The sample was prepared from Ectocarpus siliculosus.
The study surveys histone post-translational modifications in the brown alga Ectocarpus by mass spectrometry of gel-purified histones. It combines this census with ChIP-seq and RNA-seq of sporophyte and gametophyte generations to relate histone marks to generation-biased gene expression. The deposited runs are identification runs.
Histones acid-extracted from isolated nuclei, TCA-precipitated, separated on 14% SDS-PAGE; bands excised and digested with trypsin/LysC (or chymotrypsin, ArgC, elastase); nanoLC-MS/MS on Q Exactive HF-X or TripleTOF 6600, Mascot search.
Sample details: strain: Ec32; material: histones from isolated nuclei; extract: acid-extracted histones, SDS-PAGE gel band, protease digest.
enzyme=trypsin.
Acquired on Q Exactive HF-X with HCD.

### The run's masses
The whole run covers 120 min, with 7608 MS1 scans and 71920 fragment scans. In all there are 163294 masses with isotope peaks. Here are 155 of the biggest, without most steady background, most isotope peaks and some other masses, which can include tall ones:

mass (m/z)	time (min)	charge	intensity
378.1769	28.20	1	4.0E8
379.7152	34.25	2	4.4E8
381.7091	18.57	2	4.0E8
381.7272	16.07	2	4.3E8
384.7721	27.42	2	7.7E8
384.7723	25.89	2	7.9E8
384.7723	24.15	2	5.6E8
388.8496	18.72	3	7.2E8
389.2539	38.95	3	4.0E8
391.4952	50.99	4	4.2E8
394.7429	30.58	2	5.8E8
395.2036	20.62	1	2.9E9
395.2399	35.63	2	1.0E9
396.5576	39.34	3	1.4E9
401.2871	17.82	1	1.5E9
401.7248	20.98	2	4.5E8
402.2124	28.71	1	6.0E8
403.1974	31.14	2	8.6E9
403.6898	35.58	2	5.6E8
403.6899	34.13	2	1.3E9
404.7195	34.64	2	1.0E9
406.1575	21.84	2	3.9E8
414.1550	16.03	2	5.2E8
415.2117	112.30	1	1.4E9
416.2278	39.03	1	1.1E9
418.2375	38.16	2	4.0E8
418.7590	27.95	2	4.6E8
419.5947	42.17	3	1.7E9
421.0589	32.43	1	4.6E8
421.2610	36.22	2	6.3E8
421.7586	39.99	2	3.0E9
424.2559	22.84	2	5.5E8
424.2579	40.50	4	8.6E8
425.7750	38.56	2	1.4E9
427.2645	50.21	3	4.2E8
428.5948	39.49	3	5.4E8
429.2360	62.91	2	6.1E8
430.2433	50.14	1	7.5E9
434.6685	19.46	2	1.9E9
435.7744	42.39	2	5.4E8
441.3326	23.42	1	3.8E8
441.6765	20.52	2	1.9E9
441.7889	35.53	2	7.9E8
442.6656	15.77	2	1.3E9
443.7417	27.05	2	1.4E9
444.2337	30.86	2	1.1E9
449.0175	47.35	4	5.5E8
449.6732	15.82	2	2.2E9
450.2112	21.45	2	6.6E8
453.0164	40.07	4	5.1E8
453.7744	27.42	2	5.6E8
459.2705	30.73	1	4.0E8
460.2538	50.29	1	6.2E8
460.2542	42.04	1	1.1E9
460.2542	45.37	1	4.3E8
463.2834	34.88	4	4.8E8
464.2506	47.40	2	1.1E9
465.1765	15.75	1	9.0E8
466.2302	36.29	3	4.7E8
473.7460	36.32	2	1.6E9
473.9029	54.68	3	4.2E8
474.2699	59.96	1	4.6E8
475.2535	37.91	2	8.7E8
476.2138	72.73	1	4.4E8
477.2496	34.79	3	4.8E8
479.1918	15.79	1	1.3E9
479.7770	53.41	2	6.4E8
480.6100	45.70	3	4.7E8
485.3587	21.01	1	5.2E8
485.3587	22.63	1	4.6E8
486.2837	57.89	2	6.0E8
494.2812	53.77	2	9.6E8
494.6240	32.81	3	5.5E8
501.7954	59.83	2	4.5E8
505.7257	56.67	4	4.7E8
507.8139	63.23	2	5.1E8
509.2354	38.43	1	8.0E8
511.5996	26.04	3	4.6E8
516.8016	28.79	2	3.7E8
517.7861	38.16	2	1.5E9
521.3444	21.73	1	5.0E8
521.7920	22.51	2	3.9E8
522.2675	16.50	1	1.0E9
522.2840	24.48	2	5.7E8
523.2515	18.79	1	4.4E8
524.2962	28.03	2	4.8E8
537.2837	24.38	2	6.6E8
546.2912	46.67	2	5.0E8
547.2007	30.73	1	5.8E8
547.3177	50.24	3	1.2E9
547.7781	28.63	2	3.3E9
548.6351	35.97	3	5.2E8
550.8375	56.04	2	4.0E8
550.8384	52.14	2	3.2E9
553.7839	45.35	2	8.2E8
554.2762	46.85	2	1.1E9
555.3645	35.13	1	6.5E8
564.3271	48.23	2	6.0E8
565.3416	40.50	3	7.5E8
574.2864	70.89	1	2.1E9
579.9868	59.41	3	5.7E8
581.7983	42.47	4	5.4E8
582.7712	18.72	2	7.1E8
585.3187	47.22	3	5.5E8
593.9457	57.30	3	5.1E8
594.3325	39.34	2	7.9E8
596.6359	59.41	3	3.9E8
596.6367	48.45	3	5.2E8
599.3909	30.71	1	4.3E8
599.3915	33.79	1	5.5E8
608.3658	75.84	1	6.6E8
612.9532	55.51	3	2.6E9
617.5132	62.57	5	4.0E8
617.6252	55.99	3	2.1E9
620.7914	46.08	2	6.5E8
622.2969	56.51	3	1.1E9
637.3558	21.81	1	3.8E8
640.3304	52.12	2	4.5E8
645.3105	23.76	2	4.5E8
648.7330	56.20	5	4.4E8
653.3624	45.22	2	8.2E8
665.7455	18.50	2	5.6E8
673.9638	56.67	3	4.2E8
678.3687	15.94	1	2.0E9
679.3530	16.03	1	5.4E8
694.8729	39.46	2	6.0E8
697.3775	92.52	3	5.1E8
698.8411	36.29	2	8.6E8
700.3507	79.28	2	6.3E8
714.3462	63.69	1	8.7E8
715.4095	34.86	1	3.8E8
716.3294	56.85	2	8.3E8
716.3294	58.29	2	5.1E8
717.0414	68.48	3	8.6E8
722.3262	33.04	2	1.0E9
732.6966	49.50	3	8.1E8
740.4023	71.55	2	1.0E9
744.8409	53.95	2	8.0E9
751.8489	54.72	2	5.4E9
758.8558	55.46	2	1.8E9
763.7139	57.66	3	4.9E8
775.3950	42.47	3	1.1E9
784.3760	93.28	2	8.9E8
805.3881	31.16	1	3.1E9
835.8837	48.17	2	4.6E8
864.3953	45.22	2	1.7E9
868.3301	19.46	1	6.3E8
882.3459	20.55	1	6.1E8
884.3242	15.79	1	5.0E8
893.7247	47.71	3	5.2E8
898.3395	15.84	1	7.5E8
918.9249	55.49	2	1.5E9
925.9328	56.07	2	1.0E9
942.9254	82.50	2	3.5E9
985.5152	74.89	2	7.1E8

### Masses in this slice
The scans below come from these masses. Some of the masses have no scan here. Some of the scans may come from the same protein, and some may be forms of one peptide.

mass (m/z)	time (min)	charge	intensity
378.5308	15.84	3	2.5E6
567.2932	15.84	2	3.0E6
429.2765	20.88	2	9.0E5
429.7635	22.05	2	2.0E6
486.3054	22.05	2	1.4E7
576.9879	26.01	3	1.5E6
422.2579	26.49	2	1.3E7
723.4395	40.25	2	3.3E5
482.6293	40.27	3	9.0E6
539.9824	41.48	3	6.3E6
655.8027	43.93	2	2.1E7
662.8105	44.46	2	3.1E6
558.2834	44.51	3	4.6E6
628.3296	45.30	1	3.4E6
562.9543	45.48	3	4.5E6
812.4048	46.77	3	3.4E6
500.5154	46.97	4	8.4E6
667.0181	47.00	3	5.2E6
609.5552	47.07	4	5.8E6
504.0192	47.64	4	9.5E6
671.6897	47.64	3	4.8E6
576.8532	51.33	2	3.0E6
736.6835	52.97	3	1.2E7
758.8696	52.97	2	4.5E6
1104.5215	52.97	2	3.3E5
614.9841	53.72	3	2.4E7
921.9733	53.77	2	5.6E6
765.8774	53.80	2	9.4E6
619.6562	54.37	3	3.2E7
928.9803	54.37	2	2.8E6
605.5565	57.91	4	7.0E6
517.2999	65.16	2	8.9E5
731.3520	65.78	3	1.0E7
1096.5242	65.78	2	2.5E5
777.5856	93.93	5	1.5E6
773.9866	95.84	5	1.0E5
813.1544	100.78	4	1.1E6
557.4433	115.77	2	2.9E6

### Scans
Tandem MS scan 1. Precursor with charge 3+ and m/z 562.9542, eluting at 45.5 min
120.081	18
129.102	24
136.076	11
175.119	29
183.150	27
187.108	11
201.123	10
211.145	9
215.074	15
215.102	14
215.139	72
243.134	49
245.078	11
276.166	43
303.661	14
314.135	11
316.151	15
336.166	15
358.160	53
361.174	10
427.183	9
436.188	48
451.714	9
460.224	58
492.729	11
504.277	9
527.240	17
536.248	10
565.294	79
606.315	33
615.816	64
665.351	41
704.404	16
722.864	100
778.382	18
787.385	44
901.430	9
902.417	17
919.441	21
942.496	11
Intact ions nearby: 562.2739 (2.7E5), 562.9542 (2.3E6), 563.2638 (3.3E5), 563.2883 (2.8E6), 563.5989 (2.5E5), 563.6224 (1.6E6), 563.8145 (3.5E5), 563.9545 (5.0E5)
Ion assignments:
722.86,y12^2+
565.29,y9^2+
215.14,a2
615.82,y10^2+
460.22,y7^2+
358.16,b3
243.13,b2
787.39,y13^2+
665.35,y11^2+
606.32,y4
175.12,y1
183.15,PI-CO internal
919.44,y7
778.38,y13-H2O^2+
902.42,y7-NH3
316.15,DVT internal
215.10,DV internal
303.66,y4^2+
314.14,PTD internal
187.11,DV-CO internal
245.08,ED internal
361.17,y5^2+
201.12,VT internal
451.71,y7-NH3^2+
901.43,y7-H2O
211.15,PI internal
Leading candidate: IEDVTPIPTDC(cam)TR(me)R
Match confidence: 98%
Not ruled out: none
From: 40S ribosomal protein S14 (Esi_0035_0030, D7FYS4)

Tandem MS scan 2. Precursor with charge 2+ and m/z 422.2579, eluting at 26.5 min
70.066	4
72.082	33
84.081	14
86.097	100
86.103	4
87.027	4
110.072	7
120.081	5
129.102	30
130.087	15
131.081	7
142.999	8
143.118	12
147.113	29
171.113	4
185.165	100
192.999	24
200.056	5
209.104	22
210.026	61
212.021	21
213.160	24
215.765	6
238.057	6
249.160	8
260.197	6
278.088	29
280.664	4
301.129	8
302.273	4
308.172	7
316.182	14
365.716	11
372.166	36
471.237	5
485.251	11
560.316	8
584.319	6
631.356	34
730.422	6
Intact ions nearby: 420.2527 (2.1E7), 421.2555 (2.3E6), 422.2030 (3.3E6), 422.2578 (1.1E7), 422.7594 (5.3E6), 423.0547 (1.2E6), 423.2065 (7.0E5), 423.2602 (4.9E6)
Ion assignments:
86.10,immonium L/I
185.17,a2
372.17,AHY internal
631.36,y5
72.08,immonium V
129.10,y1-H2O
147.11,y1
213.16,b2
209.10,AH internal
130.09,y1-NH3
316.18,y5^2+
84.08,immonium K-NH3
143.12,VA-CO internal
365.72,y6^2+
485.25,AHYL internal
301.13,HY internal
560.32,y4
110.07,immonium H
308.17,VAH internal
730.42,y6
260.20,y2
584.32,b5
471.24,VAHY internal
280.66,y4^2+
171.11,VA internal
Leading candidate: LVAHYLK
Match confidence: 70%
Not ruled out: none
From: Ribosomal protein L34 (Esi_0100_0097, D8LCD1), if the peptide is right

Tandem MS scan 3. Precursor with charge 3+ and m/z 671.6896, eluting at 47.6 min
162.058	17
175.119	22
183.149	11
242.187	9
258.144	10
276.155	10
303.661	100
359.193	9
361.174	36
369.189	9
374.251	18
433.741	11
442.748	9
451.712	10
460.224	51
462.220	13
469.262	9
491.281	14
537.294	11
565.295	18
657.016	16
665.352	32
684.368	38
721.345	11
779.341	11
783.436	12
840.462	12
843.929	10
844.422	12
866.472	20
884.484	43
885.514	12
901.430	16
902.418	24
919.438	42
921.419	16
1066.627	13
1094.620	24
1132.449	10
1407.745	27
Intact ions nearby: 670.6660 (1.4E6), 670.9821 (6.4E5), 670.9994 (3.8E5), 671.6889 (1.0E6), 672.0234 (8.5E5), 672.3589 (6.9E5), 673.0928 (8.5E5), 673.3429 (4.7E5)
Against scan 1, this peptide measures about 326.21 Da heavier. The peaks in common include that scan's y1, y4^2+, y5^2+, y7, y7^2+, y9^2+ and y11^2+. Moved by the same mass: scan 1's b3 to 684.37 (b6 here).
Ion assignments:
303.66,y4^2+
460.22,y7^2+
884.48,b8
919.44,y7
684.37,b6
361.17,y5^2+
665.35,y11^2+
1407.75,b13
902.42,y7-NH3
1094.62,b10
175.12,y1
866.47,b8-H2O
565.30,y9^2+
901.43,y7-H2O
1066.63,a10
783.44,b7
433.74,b8-H2O^2+
721.35,y5
451.71,y7-NH3^2+
843.93,y14^2+
442.75,b8^2+
Leading candidate: IGRIEDVTPIPTDC(cam)TR(me)R
Match confidence: 99%
Not ruled out: none
From: 40S ribosomal protein S14 (Esi_0035_0030, D7FYS4)

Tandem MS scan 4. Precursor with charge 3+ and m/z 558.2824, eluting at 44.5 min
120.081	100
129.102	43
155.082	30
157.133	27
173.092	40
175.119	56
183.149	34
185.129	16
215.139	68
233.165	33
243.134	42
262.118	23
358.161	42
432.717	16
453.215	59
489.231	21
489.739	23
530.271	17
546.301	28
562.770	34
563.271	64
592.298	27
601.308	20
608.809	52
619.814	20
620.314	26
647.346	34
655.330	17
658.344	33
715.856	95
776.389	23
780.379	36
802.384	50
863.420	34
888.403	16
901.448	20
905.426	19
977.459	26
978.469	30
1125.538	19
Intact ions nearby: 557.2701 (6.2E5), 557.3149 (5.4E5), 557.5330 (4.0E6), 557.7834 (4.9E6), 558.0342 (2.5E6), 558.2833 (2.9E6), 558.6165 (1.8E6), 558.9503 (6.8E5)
Compared with scan 1, this peptide measures about 14.02 Da lighter. Recurring here: scan 1's b2, b3 and y1. Shifted by that mass, divided by the ion's charge: that scan's y4 to 592.30, y7 to 905.43, y7^2+ to 453.22, y10^2+ to 608.81, y11^2+ to 658.34.
Ion assignments:
715.86,y12^2+
215.14,a2
453.22,y7^2+
175.12,y1
608.81,y10^2+
358.16,b3
243.13,b2
780.38,y13^2+
658.34,y11^2+
592.30,y4
905.43,y7
655.33,b6
888.40,y7-NH3
Leading candidate: IEDVTPIPTDC(cam)TRR
Match confidence: 99%
Not ruled out: none
From: 40S ribosomal protein S14 (Esi_0035_0030, D7FYS4)
Probable co-eluting peptide: EAPIHASNVAIFNSETGKADR (4+), giving y5 546.30, y6 647.35, y7 776.39, y8 863.42, y9 977.46

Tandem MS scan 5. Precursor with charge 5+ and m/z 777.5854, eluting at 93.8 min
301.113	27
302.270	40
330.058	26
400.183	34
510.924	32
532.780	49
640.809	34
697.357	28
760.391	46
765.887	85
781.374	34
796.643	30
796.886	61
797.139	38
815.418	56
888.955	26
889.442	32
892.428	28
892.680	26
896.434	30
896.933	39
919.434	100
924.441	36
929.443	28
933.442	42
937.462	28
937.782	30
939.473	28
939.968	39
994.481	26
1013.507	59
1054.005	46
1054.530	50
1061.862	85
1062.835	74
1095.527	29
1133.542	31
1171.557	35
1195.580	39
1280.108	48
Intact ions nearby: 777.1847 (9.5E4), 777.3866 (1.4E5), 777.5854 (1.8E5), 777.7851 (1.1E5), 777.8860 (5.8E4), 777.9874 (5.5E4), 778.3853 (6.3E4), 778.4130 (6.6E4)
Ion assignments:
765.89,y13^2+
1061.86,y28^3+
815.42,y14^2+
532.78,y9^2+
1280.11,y22^2+
1054.01,y18^2+
933.44,y8-H2O
939.97,y16^2+ iso1
640.81,y11^2+
400.18,GENV internal
510.92,y13^3+
939.47,y16^2+
697.36,y12^2+
301.11,GEN internal
888.96,y15^2+
Leading candidate: VAEGENVFGVAHIFASFNDTFVHITDLSGRETM(ox)VR as its M+2 isotope
Match confidence: 90%
Not ruled out: none
From: 40S ribosomal protein S14 (Esi_0035_0030, D7FYS4)

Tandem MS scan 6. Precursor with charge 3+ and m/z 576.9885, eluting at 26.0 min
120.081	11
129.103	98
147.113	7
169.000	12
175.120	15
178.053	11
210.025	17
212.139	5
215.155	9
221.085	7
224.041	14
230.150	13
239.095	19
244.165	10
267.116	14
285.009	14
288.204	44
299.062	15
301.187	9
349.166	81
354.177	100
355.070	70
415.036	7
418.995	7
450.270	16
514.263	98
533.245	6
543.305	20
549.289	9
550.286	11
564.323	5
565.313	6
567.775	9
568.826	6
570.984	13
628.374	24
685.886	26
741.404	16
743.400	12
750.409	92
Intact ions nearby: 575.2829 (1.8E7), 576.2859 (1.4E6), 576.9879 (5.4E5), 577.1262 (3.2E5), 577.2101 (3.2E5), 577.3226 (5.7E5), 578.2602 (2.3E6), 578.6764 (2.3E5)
Ion assignments:
129.10,y1-H2O
514.26,VEER internal
750.41,y13^2+
685.89,y12^2+
628.37,y11^2+
543.31,y14^3+
450.27,y8^2+
741.40,y13-H2O^2+
570.98,p-H2O^3+
230.15,b2
743.40,b13^2+
244.17,y2
549.29,b9-H2O^2+
301.19,y3
147.11,y1
564.32,y10^2+
212.14,b2-H2O
Leading candidate: TKEDKVEERVTLGPK
Match confidence: 99%
Not ruled out: none
From: 40S ribosomal protein S14 (Esi_0035_0030, D7FYS4)

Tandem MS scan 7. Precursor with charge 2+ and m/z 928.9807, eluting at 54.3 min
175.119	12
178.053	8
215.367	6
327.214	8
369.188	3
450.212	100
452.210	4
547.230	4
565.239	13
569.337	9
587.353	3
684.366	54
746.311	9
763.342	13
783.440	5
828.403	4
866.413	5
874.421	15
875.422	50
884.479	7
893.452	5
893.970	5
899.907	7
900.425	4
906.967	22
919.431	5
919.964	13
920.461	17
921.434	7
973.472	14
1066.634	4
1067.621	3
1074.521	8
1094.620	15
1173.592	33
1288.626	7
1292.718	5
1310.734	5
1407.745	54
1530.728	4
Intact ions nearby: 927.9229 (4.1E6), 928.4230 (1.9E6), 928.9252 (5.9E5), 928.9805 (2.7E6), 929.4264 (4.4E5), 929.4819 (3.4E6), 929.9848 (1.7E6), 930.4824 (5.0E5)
Relative to scan 3, this peptide measures about 156.10 Da lighter. Shared peaks include scan 3's b6, b7, b8, b10 and b13. Shifted by that mass: scan 3's y5 to 565.24 (y4 here), y7 to 763.34 (y6 here).
Ion assignments:
450.21,y3
1407.75,b13
684.37,b6
1173.59,y10
920.46,p-NH3^2+
1094.62,b10
973.47,y8
565.24,y4
919.96,p-H2O^2+
763.34,y6
569.34,b5
746.31,y6-NH3
1074.52,y9
327.21,b3
1288.63,y11
884.48,b8
783.44,b7
1292.72,b12
547.23,y4-H2O
1530.73,y13
Leading candidate: IGRIEDVTPIPTDC(cam)TR(me)
Match confidence: 99%
Not ruled out: none
From: 40S ribosomal protein S14 (Esi_0035_0030, D7FYS4)

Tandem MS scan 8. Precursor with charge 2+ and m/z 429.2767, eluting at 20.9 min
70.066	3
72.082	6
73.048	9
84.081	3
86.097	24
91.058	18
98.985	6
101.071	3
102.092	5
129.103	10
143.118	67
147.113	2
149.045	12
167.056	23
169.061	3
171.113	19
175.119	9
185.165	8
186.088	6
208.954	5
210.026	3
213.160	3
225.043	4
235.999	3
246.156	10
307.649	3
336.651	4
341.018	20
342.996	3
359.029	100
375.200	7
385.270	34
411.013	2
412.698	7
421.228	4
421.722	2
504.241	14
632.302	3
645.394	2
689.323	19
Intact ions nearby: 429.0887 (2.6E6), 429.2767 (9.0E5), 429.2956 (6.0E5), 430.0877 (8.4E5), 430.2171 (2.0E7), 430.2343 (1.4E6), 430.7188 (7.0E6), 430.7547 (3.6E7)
Ion assignments:
86.10,immonium L/I
129.10,y1-H2O
185.17,a2
72.08,immonium V
213.16,b2
84.08,immonium K-NH3
101.07,immonium Q
645.39,y5
147.11,y1
Leading candidate: VLLEKQK
Match confidence: 70%
Not ruled out: VLLTLNGK - 5%
From: Ribosomal protein L34 (Esi_0100_0097, D8LCD1), if the peptide is right

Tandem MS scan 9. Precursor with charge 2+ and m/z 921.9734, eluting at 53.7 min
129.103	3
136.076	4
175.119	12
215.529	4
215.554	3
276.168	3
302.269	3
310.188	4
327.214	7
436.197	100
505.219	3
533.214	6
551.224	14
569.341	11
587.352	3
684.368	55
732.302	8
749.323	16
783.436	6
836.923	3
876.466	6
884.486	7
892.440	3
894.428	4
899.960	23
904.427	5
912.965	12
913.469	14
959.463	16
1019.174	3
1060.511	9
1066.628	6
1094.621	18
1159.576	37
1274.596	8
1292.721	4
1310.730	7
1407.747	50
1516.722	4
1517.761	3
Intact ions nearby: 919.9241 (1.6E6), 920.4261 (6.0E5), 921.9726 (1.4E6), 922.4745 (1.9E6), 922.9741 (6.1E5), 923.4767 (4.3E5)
Against scan 7, this peptide measures about 14.01 Da lighter. Shared peaks include that scan's b3, b5, b6, b7, b8, b10, b12 and b13. Moved by the same mass: that scan's y3 to 436.20, y4 to 551.22, y6 to 749.32, y8 to 959.46, y9 to 1060.51.
Ion assignments:
436.20,y3
684.37,b6
1407.75,b13
1159.58,y10
1094.62,b10
749.32,y6
959.46,y8
913.47,p-H2O^2+ iso1
551.22,y4
175.12,y1
912.97,p-H2O^2+
569.34,b5
1060.51,y9
732.30,y6-NH3
1274.60,y11
327.21,b3
884.49,b8
1066.63,a10
783.44,b7
533.21,y4-H2O
1292.72,b12
310.19,b3-NH3
1516.72,y13
276.17,y2
836.92,y14^2+
Leading candidate: IGRIEDVTPIPTDC(cam)TR
Match confidence: 99%
Not ruled out: none
From: 40S ribosomal protein S14 (Esi_0035_0030, D7FYS4)

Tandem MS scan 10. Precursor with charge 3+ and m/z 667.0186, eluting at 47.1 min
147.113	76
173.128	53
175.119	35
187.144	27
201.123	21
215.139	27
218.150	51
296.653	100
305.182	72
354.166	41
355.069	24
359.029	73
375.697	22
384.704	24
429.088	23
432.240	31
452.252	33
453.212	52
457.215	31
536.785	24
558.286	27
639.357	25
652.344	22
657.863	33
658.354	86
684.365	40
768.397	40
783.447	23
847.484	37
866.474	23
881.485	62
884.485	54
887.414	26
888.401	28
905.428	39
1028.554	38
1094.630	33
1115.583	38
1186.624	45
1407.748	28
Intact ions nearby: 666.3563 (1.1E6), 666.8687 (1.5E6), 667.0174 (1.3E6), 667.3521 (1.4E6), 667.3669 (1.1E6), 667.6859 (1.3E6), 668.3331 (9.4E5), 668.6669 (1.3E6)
Relative to scan 3, this peptide measures about 14.01 Da lighter. Shared peaks include that scan's b6, b7, b8, b10, b13 and y1. Moved by the same mass, divided by the ion's charge: that scan's y4^2+ to 296.65, y5^2+ to 354.17, y7 to 905.43, y7^2+ to 453.21, y9^2+ to 558.29.
Ion assignments:
296.65,y4^2+
884.49,b8
173.13,VT-CO internal
453.21,y7^2+
354.17,y5^2+
684.37,b6
905.43,y7
175.12,y1
1094.63,b10
888.40,y7-NH3
1407.75,b13
558.29,y9^2+
887.41,y7-H2O
866.47,b8-H2O
783.45,b7
201.12,VT internal
Leading candidate: IGRIEDVTPIPTDC(cam)TRR
Match confidence: 90%
Not ruled out: none
From: 40S ribosomal protein S14 (Esi_0035_0030, D7FYS4)
Probable co-eluting peptide: RDGQPITLFSAK (2+), giving y1 147.11, y2 218.15, y3 305.18, y4 452.25, b4 457.22, b7 768.40, b8 881.49, b9 1028.55, b10 1115.58, b11 1186.62

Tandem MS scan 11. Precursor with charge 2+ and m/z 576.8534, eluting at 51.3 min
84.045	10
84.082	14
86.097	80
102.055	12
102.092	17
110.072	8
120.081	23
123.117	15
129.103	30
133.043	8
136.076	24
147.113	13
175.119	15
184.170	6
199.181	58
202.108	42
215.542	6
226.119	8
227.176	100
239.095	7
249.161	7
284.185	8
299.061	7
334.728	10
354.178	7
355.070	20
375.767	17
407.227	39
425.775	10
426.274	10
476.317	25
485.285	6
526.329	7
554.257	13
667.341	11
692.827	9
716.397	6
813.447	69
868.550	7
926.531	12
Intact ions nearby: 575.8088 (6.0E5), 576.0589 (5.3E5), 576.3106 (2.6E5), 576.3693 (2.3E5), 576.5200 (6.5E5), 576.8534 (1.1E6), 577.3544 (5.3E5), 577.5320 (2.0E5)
Ion assignments:
227.18,b2
86.10,immonium L/I
813.45,y7
199.18,a2
407.23,y7^2+
129.10,y1-H2O
84.08,immonium K-NH3
554.26,PQQEA internal
147.11,y1
926.53,y8
102.06,immonium E
667.34,PQQEAI internal
84.05,immonium E-H2O
226.12,PQ internal
354.18,PQQ internal
716.40,y6
Leading candidate: ILIPQQEAIK
Match confidence: 90%
Not ruled out: none
From: FYVE-type domain-containing protein (Esi_0399_0007, D7G093)

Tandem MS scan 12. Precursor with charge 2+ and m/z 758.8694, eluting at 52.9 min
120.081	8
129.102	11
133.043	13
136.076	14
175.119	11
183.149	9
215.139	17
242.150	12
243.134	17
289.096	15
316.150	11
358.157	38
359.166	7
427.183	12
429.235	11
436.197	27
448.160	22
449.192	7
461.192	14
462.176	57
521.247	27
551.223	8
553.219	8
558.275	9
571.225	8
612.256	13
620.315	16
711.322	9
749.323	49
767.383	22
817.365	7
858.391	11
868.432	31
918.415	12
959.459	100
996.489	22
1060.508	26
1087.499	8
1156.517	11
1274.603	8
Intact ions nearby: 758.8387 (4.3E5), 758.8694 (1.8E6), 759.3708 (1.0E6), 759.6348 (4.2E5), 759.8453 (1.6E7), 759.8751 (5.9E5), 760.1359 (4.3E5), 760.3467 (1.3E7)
Compared with scan 4, the neutral mass is about 156.10 Da lighter. Shared peaks include that scan's b2, b3 and y1. Shifted by that mass: scan 4's y4 to 436.20 (y3 here), y7 to 749.32 (y6 here).
Ion assignments:
959.46,y8
749.32,y6
358.16,b3
436.20,y3
1060.51,y9
215.14,a2
243.13,b2
133.04,immonium C(cam)
175.12,y1
316.15,DVT internal
558.28,b5
551.22,y4
1274.60,y11
Leading candidate: IEDVTPIPTDC(cam)TR
Match confidence: 99%
Not ruled out: none
From: 40S ribosomal protein S14 (Esi_0035_0030, D7FYS4)

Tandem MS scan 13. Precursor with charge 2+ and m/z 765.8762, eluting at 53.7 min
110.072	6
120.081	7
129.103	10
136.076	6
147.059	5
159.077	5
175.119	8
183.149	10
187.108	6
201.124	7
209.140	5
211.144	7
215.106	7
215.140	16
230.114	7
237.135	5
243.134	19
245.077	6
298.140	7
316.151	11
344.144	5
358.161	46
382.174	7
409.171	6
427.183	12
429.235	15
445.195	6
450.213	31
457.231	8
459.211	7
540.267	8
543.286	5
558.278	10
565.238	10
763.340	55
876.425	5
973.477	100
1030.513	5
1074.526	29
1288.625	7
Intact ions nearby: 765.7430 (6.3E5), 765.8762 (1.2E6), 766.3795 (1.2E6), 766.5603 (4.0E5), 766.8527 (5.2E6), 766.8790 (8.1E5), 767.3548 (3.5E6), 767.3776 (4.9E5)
Compared with scan 12, this peptide measures about 14.01 Da heavier. Recurring here: that scan's b2, b3 and b5. Moved by the same mass: that scan's y3 to 450.21, y4 to 565.24, y6 to 763.34, y8 to 973.48, y9 to 1074.53.
Ion assignments:
973.48,y8
763.34,y6
358.16,b3
450.21,y3
1074.53,y9
243.13,b2
215.14,a2
429.24,a4
316.15,DVT internal
183.15,PI-CO internal
565.24,y4
558.28,b5
540.27,b5-H2O
457.23,b4
1288.63,y11
298.14,DVT-H2O internal
201.12,VT internal
211.14,PI internal
382.17,y6^2+
445.20,EDVT internal
245.08,ED internal
344.14,EDV internal
876.43,y7
Leading candidate: IEDVTPIPTDC(cam)TR(me)
Match confidence: 99%
Not ruled out: none
From: 40S ribosomal protein S14 (Esi_0035_0030, D7FYS4)

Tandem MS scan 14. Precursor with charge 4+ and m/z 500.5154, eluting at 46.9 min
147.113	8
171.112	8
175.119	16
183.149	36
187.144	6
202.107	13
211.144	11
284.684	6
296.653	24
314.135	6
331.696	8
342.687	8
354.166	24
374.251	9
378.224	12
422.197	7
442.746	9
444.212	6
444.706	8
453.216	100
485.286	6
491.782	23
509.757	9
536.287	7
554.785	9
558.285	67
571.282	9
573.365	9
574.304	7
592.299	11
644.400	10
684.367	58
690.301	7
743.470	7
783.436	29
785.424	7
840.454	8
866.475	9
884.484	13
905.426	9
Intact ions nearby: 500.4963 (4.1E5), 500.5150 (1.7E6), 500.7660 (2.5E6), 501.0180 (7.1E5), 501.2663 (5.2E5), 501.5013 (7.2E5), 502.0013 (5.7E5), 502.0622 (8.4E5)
The same neutral mass as scan 10, in a different charge state and at about the same time. Recurring here: that scan's b7, b8, y1, y4^2+, y5^2+, y7, y7^2+ and y9^2+.
Ion assignments:
453.22,y7^2+
558.29,y9^2+
684.37,b6
183.15,PI-CO internal
783.44,b7
296.65,y4^2+
354.17,y5^2+
175.12,y1
884.48,b8
211.14,PI internal
592.30,y4
509.76,y8^2+
442.75,b8^2+
866.48,b8-H2O
905.43,y7
444.71,y7-NH3^2+
342.69,b6^2+
171.11,b2
690.30,y5-NH3
444.21,y7-H2O^2+
314.14,PTD internal
Leading candidate: IGRIEDVTPIPTDC(cam)TRR
Match confidence: 99%
Not ruled out: none
From: 40S ribosomal protein S14 (Esi_0035_0030, D7FYS4)

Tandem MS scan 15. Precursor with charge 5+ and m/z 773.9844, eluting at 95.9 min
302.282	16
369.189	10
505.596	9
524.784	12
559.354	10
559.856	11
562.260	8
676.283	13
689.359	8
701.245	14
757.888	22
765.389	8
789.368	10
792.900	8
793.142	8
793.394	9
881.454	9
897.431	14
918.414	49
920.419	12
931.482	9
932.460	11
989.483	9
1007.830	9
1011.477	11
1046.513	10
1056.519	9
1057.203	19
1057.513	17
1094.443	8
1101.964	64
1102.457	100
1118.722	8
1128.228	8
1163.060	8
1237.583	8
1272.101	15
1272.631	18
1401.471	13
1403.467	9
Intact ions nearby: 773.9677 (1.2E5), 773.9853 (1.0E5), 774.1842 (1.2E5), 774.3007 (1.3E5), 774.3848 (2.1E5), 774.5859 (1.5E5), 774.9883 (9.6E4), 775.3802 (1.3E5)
Ion assignments:
757.89,y13^2+
1272.10,y22^2+
524.78,y9^2+
1056.52,y28^3+
931.48,y16^2+
505.60,y13^3+
689.36,y12^2+
1163.06,y20^2+
Leading candidate: VAEGENVFGVAHIFASFNDTFVHITDLSGRETMVR
Match confidence: 60%
Not ruled out: none
From: 40S ribosomal protein S14 (Esi_0035_0030, D7FYS4), if the peptide is right

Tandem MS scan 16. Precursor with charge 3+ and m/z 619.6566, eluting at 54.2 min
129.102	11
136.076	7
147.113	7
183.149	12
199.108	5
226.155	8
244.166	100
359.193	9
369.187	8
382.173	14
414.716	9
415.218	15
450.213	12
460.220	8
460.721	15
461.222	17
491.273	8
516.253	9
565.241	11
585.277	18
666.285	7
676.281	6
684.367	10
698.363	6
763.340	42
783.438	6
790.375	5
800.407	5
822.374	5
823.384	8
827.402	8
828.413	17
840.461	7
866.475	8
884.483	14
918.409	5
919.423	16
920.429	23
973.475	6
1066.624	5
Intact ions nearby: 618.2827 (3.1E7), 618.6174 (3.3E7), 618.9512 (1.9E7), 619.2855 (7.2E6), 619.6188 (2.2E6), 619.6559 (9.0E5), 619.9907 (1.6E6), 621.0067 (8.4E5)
Same neutral mass as scan 7, at another charge and at about the same time. The peaks in common include scan 7's b6, b7, b8, y3, y4, y6 and y8.
Ion assignments:
763.34,y6
382.17,y6^2+
884.48,b8
450.21,y3
565.24,y4
684.37,b6
866.48,b8-H2O
491.27,b9^2+
666.29,y5
973.48,y8
783.44,b7
Leading candidate: IGRIEDVTPIPTDC(cam)TR(me)
Match confidence: 99%
Not ruled out: none
From: 40S ribosomal protein S14 (Esi_0035_0030, D7FYS4)

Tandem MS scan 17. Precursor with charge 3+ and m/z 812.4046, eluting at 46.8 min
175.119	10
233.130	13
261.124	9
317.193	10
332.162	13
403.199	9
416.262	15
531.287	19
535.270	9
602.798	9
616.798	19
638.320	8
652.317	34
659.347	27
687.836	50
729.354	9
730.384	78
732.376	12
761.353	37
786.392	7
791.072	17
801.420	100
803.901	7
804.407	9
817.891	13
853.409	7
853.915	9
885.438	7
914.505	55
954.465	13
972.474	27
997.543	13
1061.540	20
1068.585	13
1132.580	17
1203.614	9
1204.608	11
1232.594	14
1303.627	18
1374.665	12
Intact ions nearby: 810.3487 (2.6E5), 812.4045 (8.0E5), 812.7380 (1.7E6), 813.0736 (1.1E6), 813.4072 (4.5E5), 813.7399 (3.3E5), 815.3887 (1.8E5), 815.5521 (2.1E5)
Ion assignments:
801.42,y8
730.38,y7
914.51,y9
687.84,b13^2+
761.35,b14^2+
652.32,b12^2+
659.35,y6
972.47,b9
1061.54,y10
531.29,y5
616.80,b11^2+
1303.63,b12
791.07,p-CH4SO^3+
1132.58,y11
416.26,y4
1232.59,b11
1068.59,y11-CH4SO
954.47,b9-H2O
817.89,b15^2+
233.13,PY-CO internal
332.16,PYA internal
997.54,y10-CH4SO
1374.67,b13
1204.61,y12 iso1
175.12,y1
317.19,y3
261.12,PY internal
403.20,PYAA internal
535.27,b10^2+
1203.61,y12
853.92,b16^2+ iso1
853.41,b16^2+
885.44,b8
Leading candidate: VKADRDEASPYAAM(ox)LAAQDVAAR
Match confidence: 99%
Not ruled out: none
From: 40S ribosomal protein S14 (Esi_0035_0030, D7FYS4)

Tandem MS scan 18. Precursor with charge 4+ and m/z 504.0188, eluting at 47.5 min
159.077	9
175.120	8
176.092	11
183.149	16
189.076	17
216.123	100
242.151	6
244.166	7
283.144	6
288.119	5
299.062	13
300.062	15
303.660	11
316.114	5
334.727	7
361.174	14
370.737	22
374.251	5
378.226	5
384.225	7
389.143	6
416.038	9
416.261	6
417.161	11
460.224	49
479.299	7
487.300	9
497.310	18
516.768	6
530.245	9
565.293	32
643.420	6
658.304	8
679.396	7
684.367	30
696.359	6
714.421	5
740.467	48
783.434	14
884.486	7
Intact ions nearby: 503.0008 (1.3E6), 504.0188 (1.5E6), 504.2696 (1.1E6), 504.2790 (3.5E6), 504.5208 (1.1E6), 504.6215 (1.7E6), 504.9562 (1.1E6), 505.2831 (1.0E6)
Same neutral mass as scan 3, in a different charge state and at about the same time. Recurring here: that scan's b6, b7, b8, y1, y4^2+, y5^2+, y7^2+ and y9^2+.
Ion assignments:
460.22,y7^2+
565.29,y9^2+
684.37,b6
783.43,b7
361.17,y5^2+
303.66,y4^2+
175.12,y1
884.49,b8
516.77,y8^2+
Leading candidate: IGRIEDVTPIPTDC(cam)TR(me)R
Match confidence: 95%
Not ruled out: none
From: 40S ribosomal protein S14 (Esi_0035_0030, D7FYS4)

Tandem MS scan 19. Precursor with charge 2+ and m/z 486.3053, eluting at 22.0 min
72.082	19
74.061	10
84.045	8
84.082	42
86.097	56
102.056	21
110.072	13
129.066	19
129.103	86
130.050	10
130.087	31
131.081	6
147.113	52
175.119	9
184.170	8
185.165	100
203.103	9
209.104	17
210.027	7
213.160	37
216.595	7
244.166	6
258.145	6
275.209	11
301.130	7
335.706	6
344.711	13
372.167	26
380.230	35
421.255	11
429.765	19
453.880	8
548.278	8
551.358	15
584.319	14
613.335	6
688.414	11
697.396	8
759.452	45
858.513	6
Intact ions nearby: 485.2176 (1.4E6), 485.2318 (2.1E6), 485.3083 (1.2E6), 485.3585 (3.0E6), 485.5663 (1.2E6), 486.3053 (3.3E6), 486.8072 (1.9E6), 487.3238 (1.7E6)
Ion assignments:
185.17,a2
129.10,y1-H2O
86.10,immonium L/I
147.11,y1
759.45,y6
84.08,immonium K-NH3
213.16,b2
380.23,y6^2+
130.09,y1-NH3
372.17,AHY internal
429.77,y7^2+
72.08,immonium V
209.10,AH internal
551.36,y4
584.32,b5
344.71,y5^2+
110.07,immonium H
688.41,y5
421.26,b4
275.21,y2
301.13,HY internal
858.51,y7
Leading candidate: LVAHYLKK
Match confidence: 99%
Not ruled out: none
From: Ribosomal protein L34 (Esi_0100_0097, D8LCD1)

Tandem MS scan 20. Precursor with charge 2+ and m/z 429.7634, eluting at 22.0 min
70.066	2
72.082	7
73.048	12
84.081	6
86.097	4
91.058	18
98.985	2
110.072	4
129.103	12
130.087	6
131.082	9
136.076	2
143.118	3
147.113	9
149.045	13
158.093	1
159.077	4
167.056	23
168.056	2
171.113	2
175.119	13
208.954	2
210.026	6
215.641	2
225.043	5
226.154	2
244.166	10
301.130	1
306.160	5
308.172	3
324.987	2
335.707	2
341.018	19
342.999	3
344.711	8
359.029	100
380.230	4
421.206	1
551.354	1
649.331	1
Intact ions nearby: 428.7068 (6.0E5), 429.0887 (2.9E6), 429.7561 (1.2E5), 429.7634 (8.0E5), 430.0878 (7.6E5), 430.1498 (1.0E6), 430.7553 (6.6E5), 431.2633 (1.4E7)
Compared with scan 19, the neutral mass is about 113.08 Da lighter. The two peak together, so the shorter may have broken off the longer in the ion source. Shared peaks include scan 19's y1, y4, y5^2+ and y6^2+. Moved by the same mass: scan 19's b4 to 308.17 (b3 here).
Ion assignments:
129.10,y1-H2O
147.11,y1
344.71,y5^2+
72.08,immonium V
84.08,immonium K-NH3
130.09,y1-NH3
380.23,y6^2+
110.07,immonium H
86.10,immonium L/I
308.17,b3
143.12,a2
136.08,immonium Y
171.11,b2
551.35,y4
Leading candidate: VAHYLKK
Match confidence: 60%
Not ruled out: none
From: Ribosomal protein L34 (Esi_0100_0097, D8LCD1), if the peptide is right

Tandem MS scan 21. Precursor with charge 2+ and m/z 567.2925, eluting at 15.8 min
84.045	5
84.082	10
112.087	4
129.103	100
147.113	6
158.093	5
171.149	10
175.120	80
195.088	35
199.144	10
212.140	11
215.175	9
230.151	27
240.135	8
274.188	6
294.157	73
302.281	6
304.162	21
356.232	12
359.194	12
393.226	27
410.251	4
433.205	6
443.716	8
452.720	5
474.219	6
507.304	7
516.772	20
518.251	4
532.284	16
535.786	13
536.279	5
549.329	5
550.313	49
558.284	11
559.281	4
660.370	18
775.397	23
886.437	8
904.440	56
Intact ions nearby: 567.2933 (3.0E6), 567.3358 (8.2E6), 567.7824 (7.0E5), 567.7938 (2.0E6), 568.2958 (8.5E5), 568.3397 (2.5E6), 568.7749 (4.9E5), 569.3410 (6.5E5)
Ion assignments:
175.12,y1
904.44,y7
230.15,b2
775.40,y6
304.16,y2
516.77,y8^2+
660.37,y5
359.19,b3
558.28,p-H2O^2+
212.14,b2-H2O
84.08,immonium K-NH3
443.72,y7-H2O^2+
886.44,y7-H2O
474.22,b4
433.21,y3
452.72,y7^2+
84.05,immonium E-H2O
158.09,y1-NH3
112.09,immonium R-NH3
Leading candidate: TKEDKVEER
Match confidence: 99%
Not ruled out: none
From: 40S ribosomal protein S14 (Esi_0035_0030, D7FYS4)

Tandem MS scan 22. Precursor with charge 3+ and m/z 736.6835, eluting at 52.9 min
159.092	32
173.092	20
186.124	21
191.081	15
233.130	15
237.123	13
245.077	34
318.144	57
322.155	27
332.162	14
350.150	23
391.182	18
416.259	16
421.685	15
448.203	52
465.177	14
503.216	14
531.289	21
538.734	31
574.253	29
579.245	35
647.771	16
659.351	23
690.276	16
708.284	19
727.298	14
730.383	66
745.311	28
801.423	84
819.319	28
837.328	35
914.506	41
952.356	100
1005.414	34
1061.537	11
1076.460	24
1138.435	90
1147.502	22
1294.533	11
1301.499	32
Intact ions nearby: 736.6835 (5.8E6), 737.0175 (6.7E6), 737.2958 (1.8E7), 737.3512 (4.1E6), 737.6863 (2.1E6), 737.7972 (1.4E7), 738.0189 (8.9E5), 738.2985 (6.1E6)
Relative to scan 17, this peptide measures about 227.16 Da lighter. Recurring here: scan 17's y4, y5, y6, y7, y8, y9 and y10. Moved by the same mass, divided by the ion's charge: scan 17's b9 to 745.31 (b7 here), b10^2+ to 421.69 (b8^2+ here), b11 to 1005.41 (b9 here), b11^2+ to 503.22 (b9^2+ here), b12 to 1076.46 (b10 here).
Ion assignments:
801.42,y8
730.38,y7
914.51,y9
1005.41,b9
245.08,DE internal
538.73,b10^2+
574.25,b11^2+
745.31,b7
1076.46,b10
659.35,y6
1147.50,b11
531.29,y5
647.77,b12^2+
416.26,y4
421.69,b8^2+
503.22,b9^2+
727.30,b7-H2O
332.16,PYA internal
1061.54,y10
1294.53,b12
Leading candidate: ADRDEASPYAAM(ox)LAAQDVAAR
Match confidence: 99%
Not ruled out: none
From: 40S ribosomal protein S14 (Esi_0035_0030, D7FYS4)

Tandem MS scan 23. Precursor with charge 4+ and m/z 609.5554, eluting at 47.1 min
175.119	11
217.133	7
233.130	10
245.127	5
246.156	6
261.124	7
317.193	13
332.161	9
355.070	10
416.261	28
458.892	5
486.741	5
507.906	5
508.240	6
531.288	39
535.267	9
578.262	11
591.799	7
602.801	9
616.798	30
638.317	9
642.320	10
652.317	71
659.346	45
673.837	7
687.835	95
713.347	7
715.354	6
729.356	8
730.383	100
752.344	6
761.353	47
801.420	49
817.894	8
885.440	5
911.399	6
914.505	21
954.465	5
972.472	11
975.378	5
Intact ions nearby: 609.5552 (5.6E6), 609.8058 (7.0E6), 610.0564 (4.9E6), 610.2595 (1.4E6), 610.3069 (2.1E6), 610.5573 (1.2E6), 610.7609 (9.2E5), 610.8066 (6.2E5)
Same neutral mass as scan 17, at another charge and at about the same time. The peaks in common include that scan's y1, y3, y4, y5, y6, y7, y8 and y9.
Ion assignments:
730.38,y7
687.84,b13^2+
652.32,b12^2+
801.42,y8
761.35,b14^2+
659.35,y6
531.29,y5
616.80,b11^2+
416.26,y4
914.51,y9
317.19,y3
175.12,y1
972.47,b9
642.32,y6-NH3
233.13,PY-CO internal
332.16,PYA internal
535.27,b10^2+
817.89,b15^2+
261.12,PY internal
508.24,b14^3+ iso1
246.16,y2
752.34,b14-H2O^2+
486.74,b9^2+
954.47,b9-H2O
507.91,b14^3+
458.89,b13^3+
885.44,b8
Leading candidate: VKADRDEASPYAAM(ox)LAAQDVAAR
Match confidence: 99%
Not ruled out: none
From: 40S ribosomal protein S14 (Esi_0035_0030, D7FYS4)

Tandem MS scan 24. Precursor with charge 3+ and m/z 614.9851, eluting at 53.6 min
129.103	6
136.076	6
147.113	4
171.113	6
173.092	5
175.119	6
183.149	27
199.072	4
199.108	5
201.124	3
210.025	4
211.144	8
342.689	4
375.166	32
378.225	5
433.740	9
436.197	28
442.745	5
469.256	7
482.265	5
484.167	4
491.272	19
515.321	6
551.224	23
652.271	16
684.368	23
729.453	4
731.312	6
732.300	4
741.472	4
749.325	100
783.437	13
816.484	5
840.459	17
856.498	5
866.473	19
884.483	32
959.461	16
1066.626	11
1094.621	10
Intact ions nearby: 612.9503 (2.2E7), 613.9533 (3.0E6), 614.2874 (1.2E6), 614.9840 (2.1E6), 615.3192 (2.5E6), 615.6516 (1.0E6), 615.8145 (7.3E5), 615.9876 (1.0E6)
Same neutral mass as scan 9, at another charge and at about the same time. Shared peaks include that scan's b7, b8, b10, y1, y3, y4, y6 and y8.
Ion assignments:
749.33,y6
375.17,y6^2+
884.48,b8
436.20,y3
183.15,PI-CO internal
684.37,b6
551.22,y4
866.47,b8-H2O
491.27,b9^2+
959.46,y8
652.27,y5
783.44,b7
1066.63,a10
1094.62,b10
433.74,b8-H2O^2+
211.14,PI internal
175.12,y1
171.11,b2
731.31,y6-H2O
482.27,b9-H2O^2+
442.75,b8^2+
199.11,TP internal
342.69,b6^2+
732.30,y6-NH3
201.12,VT internal
Leading candidate: IGRIEDVTPIPTDC(cam)TR
Match confidence: 99%
Not ruled out: none
From: 40S ribosomal protein S14 (Esi_0035_0030, D7FYS4)

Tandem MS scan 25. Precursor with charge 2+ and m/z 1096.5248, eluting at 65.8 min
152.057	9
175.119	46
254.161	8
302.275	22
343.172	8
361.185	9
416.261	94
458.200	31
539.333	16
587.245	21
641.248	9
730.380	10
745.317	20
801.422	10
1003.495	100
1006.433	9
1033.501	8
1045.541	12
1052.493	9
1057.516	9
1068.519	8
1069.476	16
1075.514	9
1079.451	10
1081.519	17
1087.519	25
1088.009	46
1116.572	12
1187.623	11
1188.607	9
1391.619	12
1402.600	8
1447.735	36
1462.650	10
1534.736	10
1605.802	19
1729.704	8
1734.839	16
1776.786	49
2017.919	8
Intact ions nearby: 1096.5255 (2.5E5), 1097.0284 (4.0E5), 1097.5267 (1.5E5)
Relative to scan 22, this peptide measures about 15.99 Da lighter. Recurring here: scan 22's b7, y4, y7 and y8. Moved by the same mass: scan 22's y10 to 1045.54.
Ion assignments:
1003.50,y19^2+
416.26,y4
1776.79,b17
175.12,y1
1088.01,p-NH3^2+
1447.74,y14
458.20,b4
1087.52,p-H2O^2+
587.25,b5
745.32,b7
1605.80,y16
1734.84,y17
1045.54,y10
1391.62,b13
1116.57,y11
1187.62,y12
801.42,y8
1462.65,b14
730.38,y7
1052.49,y20-NH3^2+
641.25,b6-NH3
2017.92,b20
343.17,b3
Leading candidate: ADRDEASPYAAMLAAQDVAAR
Match confidence: 99%
Not ruled out: none
From: 40S ribosomal protein S14 (Esi_0035_0030, D7FYS4)

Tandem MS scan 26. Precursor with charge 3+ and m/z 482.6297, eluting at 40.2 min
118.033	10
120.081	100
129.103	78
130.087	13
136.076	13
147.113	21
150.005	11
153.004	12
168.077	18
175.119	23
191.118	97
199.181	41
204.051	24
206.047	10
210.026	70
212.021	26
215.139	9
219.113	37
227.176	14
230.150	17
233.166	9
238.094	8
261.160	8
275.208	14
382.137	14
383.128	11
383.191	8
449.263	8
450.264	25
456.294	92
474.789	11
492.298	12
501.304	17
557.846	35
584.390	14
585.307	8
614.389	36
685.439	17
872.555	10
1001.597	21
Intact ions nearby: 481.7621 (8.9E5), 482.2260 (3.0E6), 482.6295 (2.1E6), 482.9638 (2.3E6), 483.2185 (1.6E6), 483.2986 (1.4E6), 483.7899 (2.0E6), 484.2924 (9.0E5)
Ion assignments:
120.08,immonium F
191.12,a2
129.10,y1-H2O
199.18,LI-CO internal
219.11,b2
614.39,y10^2+
557.85,y9^2+
147.11,y1
1001.60,y8
501.30,y8^2+
275.21,y2
227.18,LI internal
130.09,y1-NH3
492.30,y8-H2O^2+
872.56,y7
233.17,FL-CO internal
261.16,FL internal
Leading candidate: AFLIEEQKIVKK
Match confidence: 99%
Not ruled out: none
From: Ribosomal protein L34 (Esi_0100_0097, D8LCD1)

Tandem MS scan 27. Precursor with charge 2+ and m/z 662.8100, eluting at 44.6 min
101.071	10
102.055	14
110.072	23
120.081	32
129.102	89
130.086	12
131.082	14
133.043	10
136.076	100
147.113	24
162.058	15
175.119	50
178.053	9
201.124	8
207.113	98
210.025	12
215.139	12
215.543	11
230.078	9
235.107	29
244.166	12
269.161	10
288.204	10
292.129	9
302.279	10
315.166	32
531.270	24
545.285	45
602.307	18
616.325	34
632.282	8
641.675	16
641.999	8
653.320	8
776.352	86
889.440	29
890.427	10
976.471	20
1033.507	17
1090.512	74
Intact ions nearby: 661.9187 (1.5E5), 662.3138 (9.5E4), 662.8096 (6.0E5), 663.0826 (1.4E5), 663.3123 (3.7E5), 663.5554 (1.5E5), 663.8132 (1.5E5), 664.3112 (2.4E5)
Ion assignments:
136.08,immonium Y
207.11,a2
776.35,y6
1090.51,y10
545.29,y4
616.33,y5
315.17,GGSL internal
235.11,b2
889.44,y7
976.47,y8
133.04,immonium C(cam)
288.20,y2
292.13,b3
201.12,SL internal
Leading candidate: AYGGSLC(cam)APC(cam)VR(me)
Match confidence: 99%
Not ruled out: none
From: Ribosomal protein L34 (Esi_0100_0097, D8LCD1)

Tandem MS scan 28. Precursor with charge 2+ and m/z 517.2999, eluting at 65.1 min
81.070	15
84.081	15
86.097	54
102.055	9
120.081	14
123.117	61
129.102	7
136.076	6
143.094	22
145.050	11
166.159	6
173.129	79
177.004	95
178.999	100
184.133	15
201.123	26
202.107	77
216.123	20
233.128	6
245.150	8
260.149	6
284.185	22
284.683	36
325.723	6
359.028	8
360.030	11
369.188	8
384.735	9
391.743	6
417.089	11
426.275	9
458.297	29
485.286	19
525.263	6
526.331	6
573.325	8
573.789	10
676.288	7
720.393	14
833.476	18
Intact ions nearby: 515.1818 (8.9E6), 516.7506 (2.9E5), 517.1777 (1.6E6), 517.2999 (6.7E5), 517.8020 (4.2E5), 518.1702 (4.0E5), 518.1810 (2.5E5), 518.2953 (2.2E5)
Ion assignments:
173.13,a2
86.10,immonium L/I
458.30,y4
201.12,b2
833.48,y7
84.08,immonium K-NH3
720.39,y6
120.08,immonium F
573.33,y5
129.10,y1-H2O
Leading candidate: SIIFDPTLK
Match confidence: 99%
Not ruled out: none
From: FYVE-type domain-containing protein (Esi_0399_0007, D7G093)

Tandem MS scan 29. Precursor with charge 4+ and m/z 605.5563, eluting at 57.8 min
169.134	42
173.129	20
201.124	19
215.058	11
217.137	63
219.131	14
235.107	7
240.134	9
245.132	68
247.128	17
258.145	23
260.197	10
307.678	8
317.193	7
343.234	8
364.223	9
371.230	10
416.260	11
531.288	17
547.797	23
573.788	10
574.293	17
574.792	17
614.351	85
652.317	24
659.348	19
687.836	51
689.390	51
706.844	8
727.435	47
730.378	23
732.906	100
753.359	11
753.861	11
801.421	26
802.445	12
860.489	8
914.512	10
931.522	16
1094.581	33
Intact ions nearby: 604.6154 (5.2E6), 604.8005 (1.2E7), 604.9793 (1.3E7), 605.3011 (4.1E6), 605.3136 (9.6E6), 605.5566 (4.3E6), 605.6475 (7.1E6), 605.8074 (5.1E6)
Compared with scan 17, this peptide measures about 16.00 Da lighter. The peaks in common include scan 17's b13^2+, y3, y4, y5, y6, y7, y8 and y9. Moved by the same mass, divided by the ion's charge: scan 17's b14^2+ to 753.36.
Ion assignments:
687.84,b13^2+
801.42,y8
652.32,b12^2+
730.38,y7
659.35,y6
531.29,y5
753.86,b14^2+ iso1
416.26,y4
753.36,b14^2+
914.51,y9
317.19,y3
Leading candidate: VKADRDEASPYAAMLAAQDVAAR
Match confidence: 90%
Not ruled out: none
From: 40S ribosomal protein S14 (Esi_0035_0030, D7FYS4)

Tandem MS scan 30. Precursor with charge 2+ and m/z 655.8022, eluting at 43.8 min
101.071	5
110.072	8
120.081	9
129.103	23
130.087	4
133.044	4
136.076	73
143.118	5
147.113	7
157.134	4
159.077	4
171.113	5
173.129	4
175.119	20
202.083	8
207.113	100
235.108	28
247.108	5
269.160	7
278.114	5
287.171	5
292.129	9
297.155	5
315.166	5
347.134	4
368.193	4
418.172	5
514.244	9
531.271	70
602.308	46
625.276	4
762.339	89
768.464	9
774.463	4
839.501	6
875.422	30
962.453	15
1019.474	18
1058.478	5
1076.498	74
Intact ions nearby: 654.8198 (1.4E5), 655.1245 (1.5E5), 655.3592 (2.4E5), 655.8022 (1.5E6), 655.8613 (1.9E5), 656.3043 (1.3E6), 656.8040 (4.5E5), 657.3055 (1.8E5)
Against scan 27, the neutral mass is about 14.02 Da lighter. The peaks in common include scan 27's b2 and b3. Moved by the same mass: scan 27's y4 to 531.27, y5 to 602.31, y6 to 762.34, y7 to 875.42, y8 to 962.45.
Ion assignments:
207.11,a2
762.34,y6
1076.50,y10
136.08,immonium Y
531.27,y4
602.31,y5
875.42,y7
235.11,b2
175.12,y1
1019.47,y9
962.45,y8
292.13,b3
514.24,y4-NH3
202.08,GGS internal
278.11,YGG internal
1058.48,y10-H2O
418.17,b5-H2O
315.17,GGSL internal
133.04,immonium C(cam)
Leading candidate: AYGGSLC(cam)APC(cam)VR
Match confidence: 99%
Not ruled out: none
From: Ribosomal protein L34 (Esi_0100_0097, D8LCD1)

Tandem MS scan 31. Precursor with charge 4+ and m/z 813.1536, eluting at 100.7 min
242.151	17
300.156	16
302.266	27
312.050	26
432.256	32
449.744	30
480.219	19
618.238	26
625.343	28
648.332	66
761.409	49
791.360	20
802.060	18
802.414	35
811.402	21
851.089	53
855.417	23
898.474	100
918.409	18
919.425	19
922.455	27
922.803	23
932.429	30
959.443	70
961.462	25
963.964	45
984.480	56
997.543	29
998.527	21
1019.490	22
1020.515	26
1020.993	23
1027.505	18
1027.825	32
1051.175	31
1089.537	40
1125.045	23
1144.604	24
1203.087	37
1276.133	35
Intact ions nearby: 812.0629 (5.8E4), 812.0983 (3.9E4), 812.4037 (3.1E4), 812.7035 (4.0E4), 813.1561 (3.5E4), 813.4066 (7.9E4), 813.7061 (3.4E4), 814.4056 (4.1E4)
Ion assignments:
898.47,y8
648.33,y6
984.48,b10-H2O
851.09,y23^3+
761.41,y7
963.96,y17^2+
1276.13,y23^2+
432.26,y4
449.74,y8^2+
997.54,y9
1020.52,y18^2+
1144.60,y10
811.40,y14^2+
802.06,y22^3+
300.16,b3
Leading candidate: VAEGENVFGVAHIFASFNDTFVHITDLSGR
Match confidence: 90%
Not ruled out: none
From: 40S ribosomal protein S14 (Esi_0035_0030, D7FYS4)

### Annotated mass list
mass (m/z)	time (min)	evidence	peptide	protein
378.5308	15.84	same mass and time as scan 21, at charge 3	TKEDKVEER	40S ribosomal protein S14 (D7FYS4)
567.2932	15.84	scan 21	TKEDKVEER	40S ribosomal protein S14 (D7FYS4)
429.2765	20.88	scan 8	VLLEKQK (uncertain)	Ribosomal protein L34 (D8LCD1), if the peptide is right
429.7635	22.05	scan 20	VAHYLKK (uncertain)	Ribosomal protein L34 (D8LCD1), if the peptide is right
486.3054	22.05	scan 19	LVAHYLKK	Ribosomal protein L34 (D8LCD1)
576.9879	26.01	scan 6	TKEDKVEERVTLGPK	40S ribosomal protein S14 (D7FYS4)
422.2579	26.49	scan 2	LVAHYLK (uncertain)	Ribosomal protein L34 (D8LCD1), if the peptide is right
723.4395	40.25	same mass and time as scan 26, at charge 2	AFLIEEQKIVKK	Ribosomal protein L34 (D8LCD1)
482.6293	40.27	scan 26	AFLIEEQKIVKK	Ribosomal protein L34 (D8LCD1)
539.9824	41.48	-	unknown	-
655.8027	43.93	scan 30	AYGGSLC(cam)APC(cam)VR	Ribosomal protein L34 (D8LCD1)
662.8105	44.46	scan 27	AYGGSLC(cam)APC(cam)VR(me)	Ribosomal protein L34 (D8LCD1)
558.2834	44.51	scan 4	IEDVTPIPTDC(cam)TRR	40S ribosomal protein S14 (D7FYS4)
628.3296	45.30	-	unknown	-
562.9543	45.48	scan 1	IEDVTPIPTDC(cam)TR(me)R	40S ribosomal protein S14 (D7FYS4)
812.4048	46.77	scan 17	VKADRDEASPYAAM(ox)LAAQDVAAR	40S ribosomal protein S14 (D7FYS4)
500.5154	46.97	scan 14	IGRIEDVTPIPTDC(cam)TRR	40S ribosomal protein S14 (D7FYS4)
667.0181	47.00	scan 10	IGRIEDVTPIPTDC(cam)TRR	40S ribosomal protein S14 (D7FYS4)
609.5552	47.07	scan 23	VKADRDEASPYAAM(ox)LAAQDVAAR	40S ribosomal protein S14 (D7FYS4)
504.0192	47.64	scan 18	IGRIEDVTPIPTDC(cam)TR(me)R	40S ribosomal protein S14 (D7FYS4)
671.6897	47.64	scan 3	IGRIEDVTPIPTDC(cam)TR(me)R	40S ribosomal protein S14 (D7FYS4)
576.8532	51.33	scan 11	ILIPQQEAIK	FYVE-type domain-containing protein (D7G093)
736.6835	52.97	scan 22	ADRDEASPYAAM(ox)LAAQDVAAR	40S ribosomal protein S14 (D7FYS4)
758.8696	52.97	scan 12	IEDVTPIPTDC(cam)TR	40S ribosomal protein S14 (D7FYS4)
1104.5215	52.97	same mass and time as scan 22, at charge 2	ADRDEASPYAAM(ox)LAAQDVAAR	40S ribosomal protein S14 (D7FYS4)
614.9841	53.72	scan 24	IGRIEDVTPIPTDC(cam)TR	40S ribosomal protein S14 (D7FYS4)
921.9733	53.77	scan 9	IGRIEDVTPIPTDC(cam)TR	40S ribosomal protein S14 (D7FYS4)
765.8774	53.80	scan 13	IEDVTPIPTDC(cam)TR(me)	40S ribosomal protein S14 (D7FYS4)
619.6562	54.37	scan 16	IGRIEDVTPIPTDC(cam)TR(me)	40S ribosomal protein S14 (D7FYS4)
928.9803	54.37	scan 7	IGRIEDVTPIPTDC(cam)TR(me)	40S ribosomal protein S14 (D7FYS4)
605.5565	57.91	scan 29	VKADRDEASPYAAMLAAQDVAAR	40S ribosomal protein S14 (D7FYS4)
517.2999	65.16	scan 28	SIIFDPTLK	FYVE-type domain-containing protein (D7G093)
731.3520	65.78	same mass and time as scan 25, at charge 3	ADRDEASPYAAMLAAQDVAAR	40S ribosomal protein S14 (D7FYS4)
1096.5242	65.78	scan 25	ADRDEASPYAAMLAAQDVAAR	40S ribosomal protein S14 (D7FYS4)
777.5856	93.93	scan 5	VAEGENVFGVAHIFASFNDTFVHITDLSGRETM(ox)VR as its M+2 isotope	40S ribosomal protein S14 (D7FYS4)
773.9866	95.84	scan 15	VAEGENVFGVAHIFASFNDTFVHITDLSGRETMVR (uncertain)	40S ribosomal protein S14 (D7FYS4), if the peptide is right
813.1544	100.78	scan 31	VAEGENVFGVAHIFASFNDTFVHITDLSGR	40S ribosomal protein S14 (D7FYS4)
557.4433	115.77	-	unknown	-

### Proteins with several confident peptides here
- Scans 1, 3, 4, 5, 6, 7, 9, 10, 12, 13, 14, 16, 17, 18, 21, 22, 23, 24, 25, 29 and 31: 10 peptides of 40S ribosomal protein S14 (Esi_0035_0030, D7FYS4). These scans cover residues 6-55, 62-84 and 126-142 of its 151 residues. Scan 15 may belong here too.
- Scans 11 and 28: 2 peptides of FYVE-type domain-containing protein (Esi_0399_0007, D7G093). These scans cover residues 79-87 and 97-106 of its 161 residues.
- Scans 19, 26, 27 and 30: 3 peptides of Ribosomal protein L34 (Esi_0100_0097, D8LCD1). These scans cover residues 51-58, 98-109 and 115-126 of its 137 residues. Scans 2, 8 and 20 may belong here too.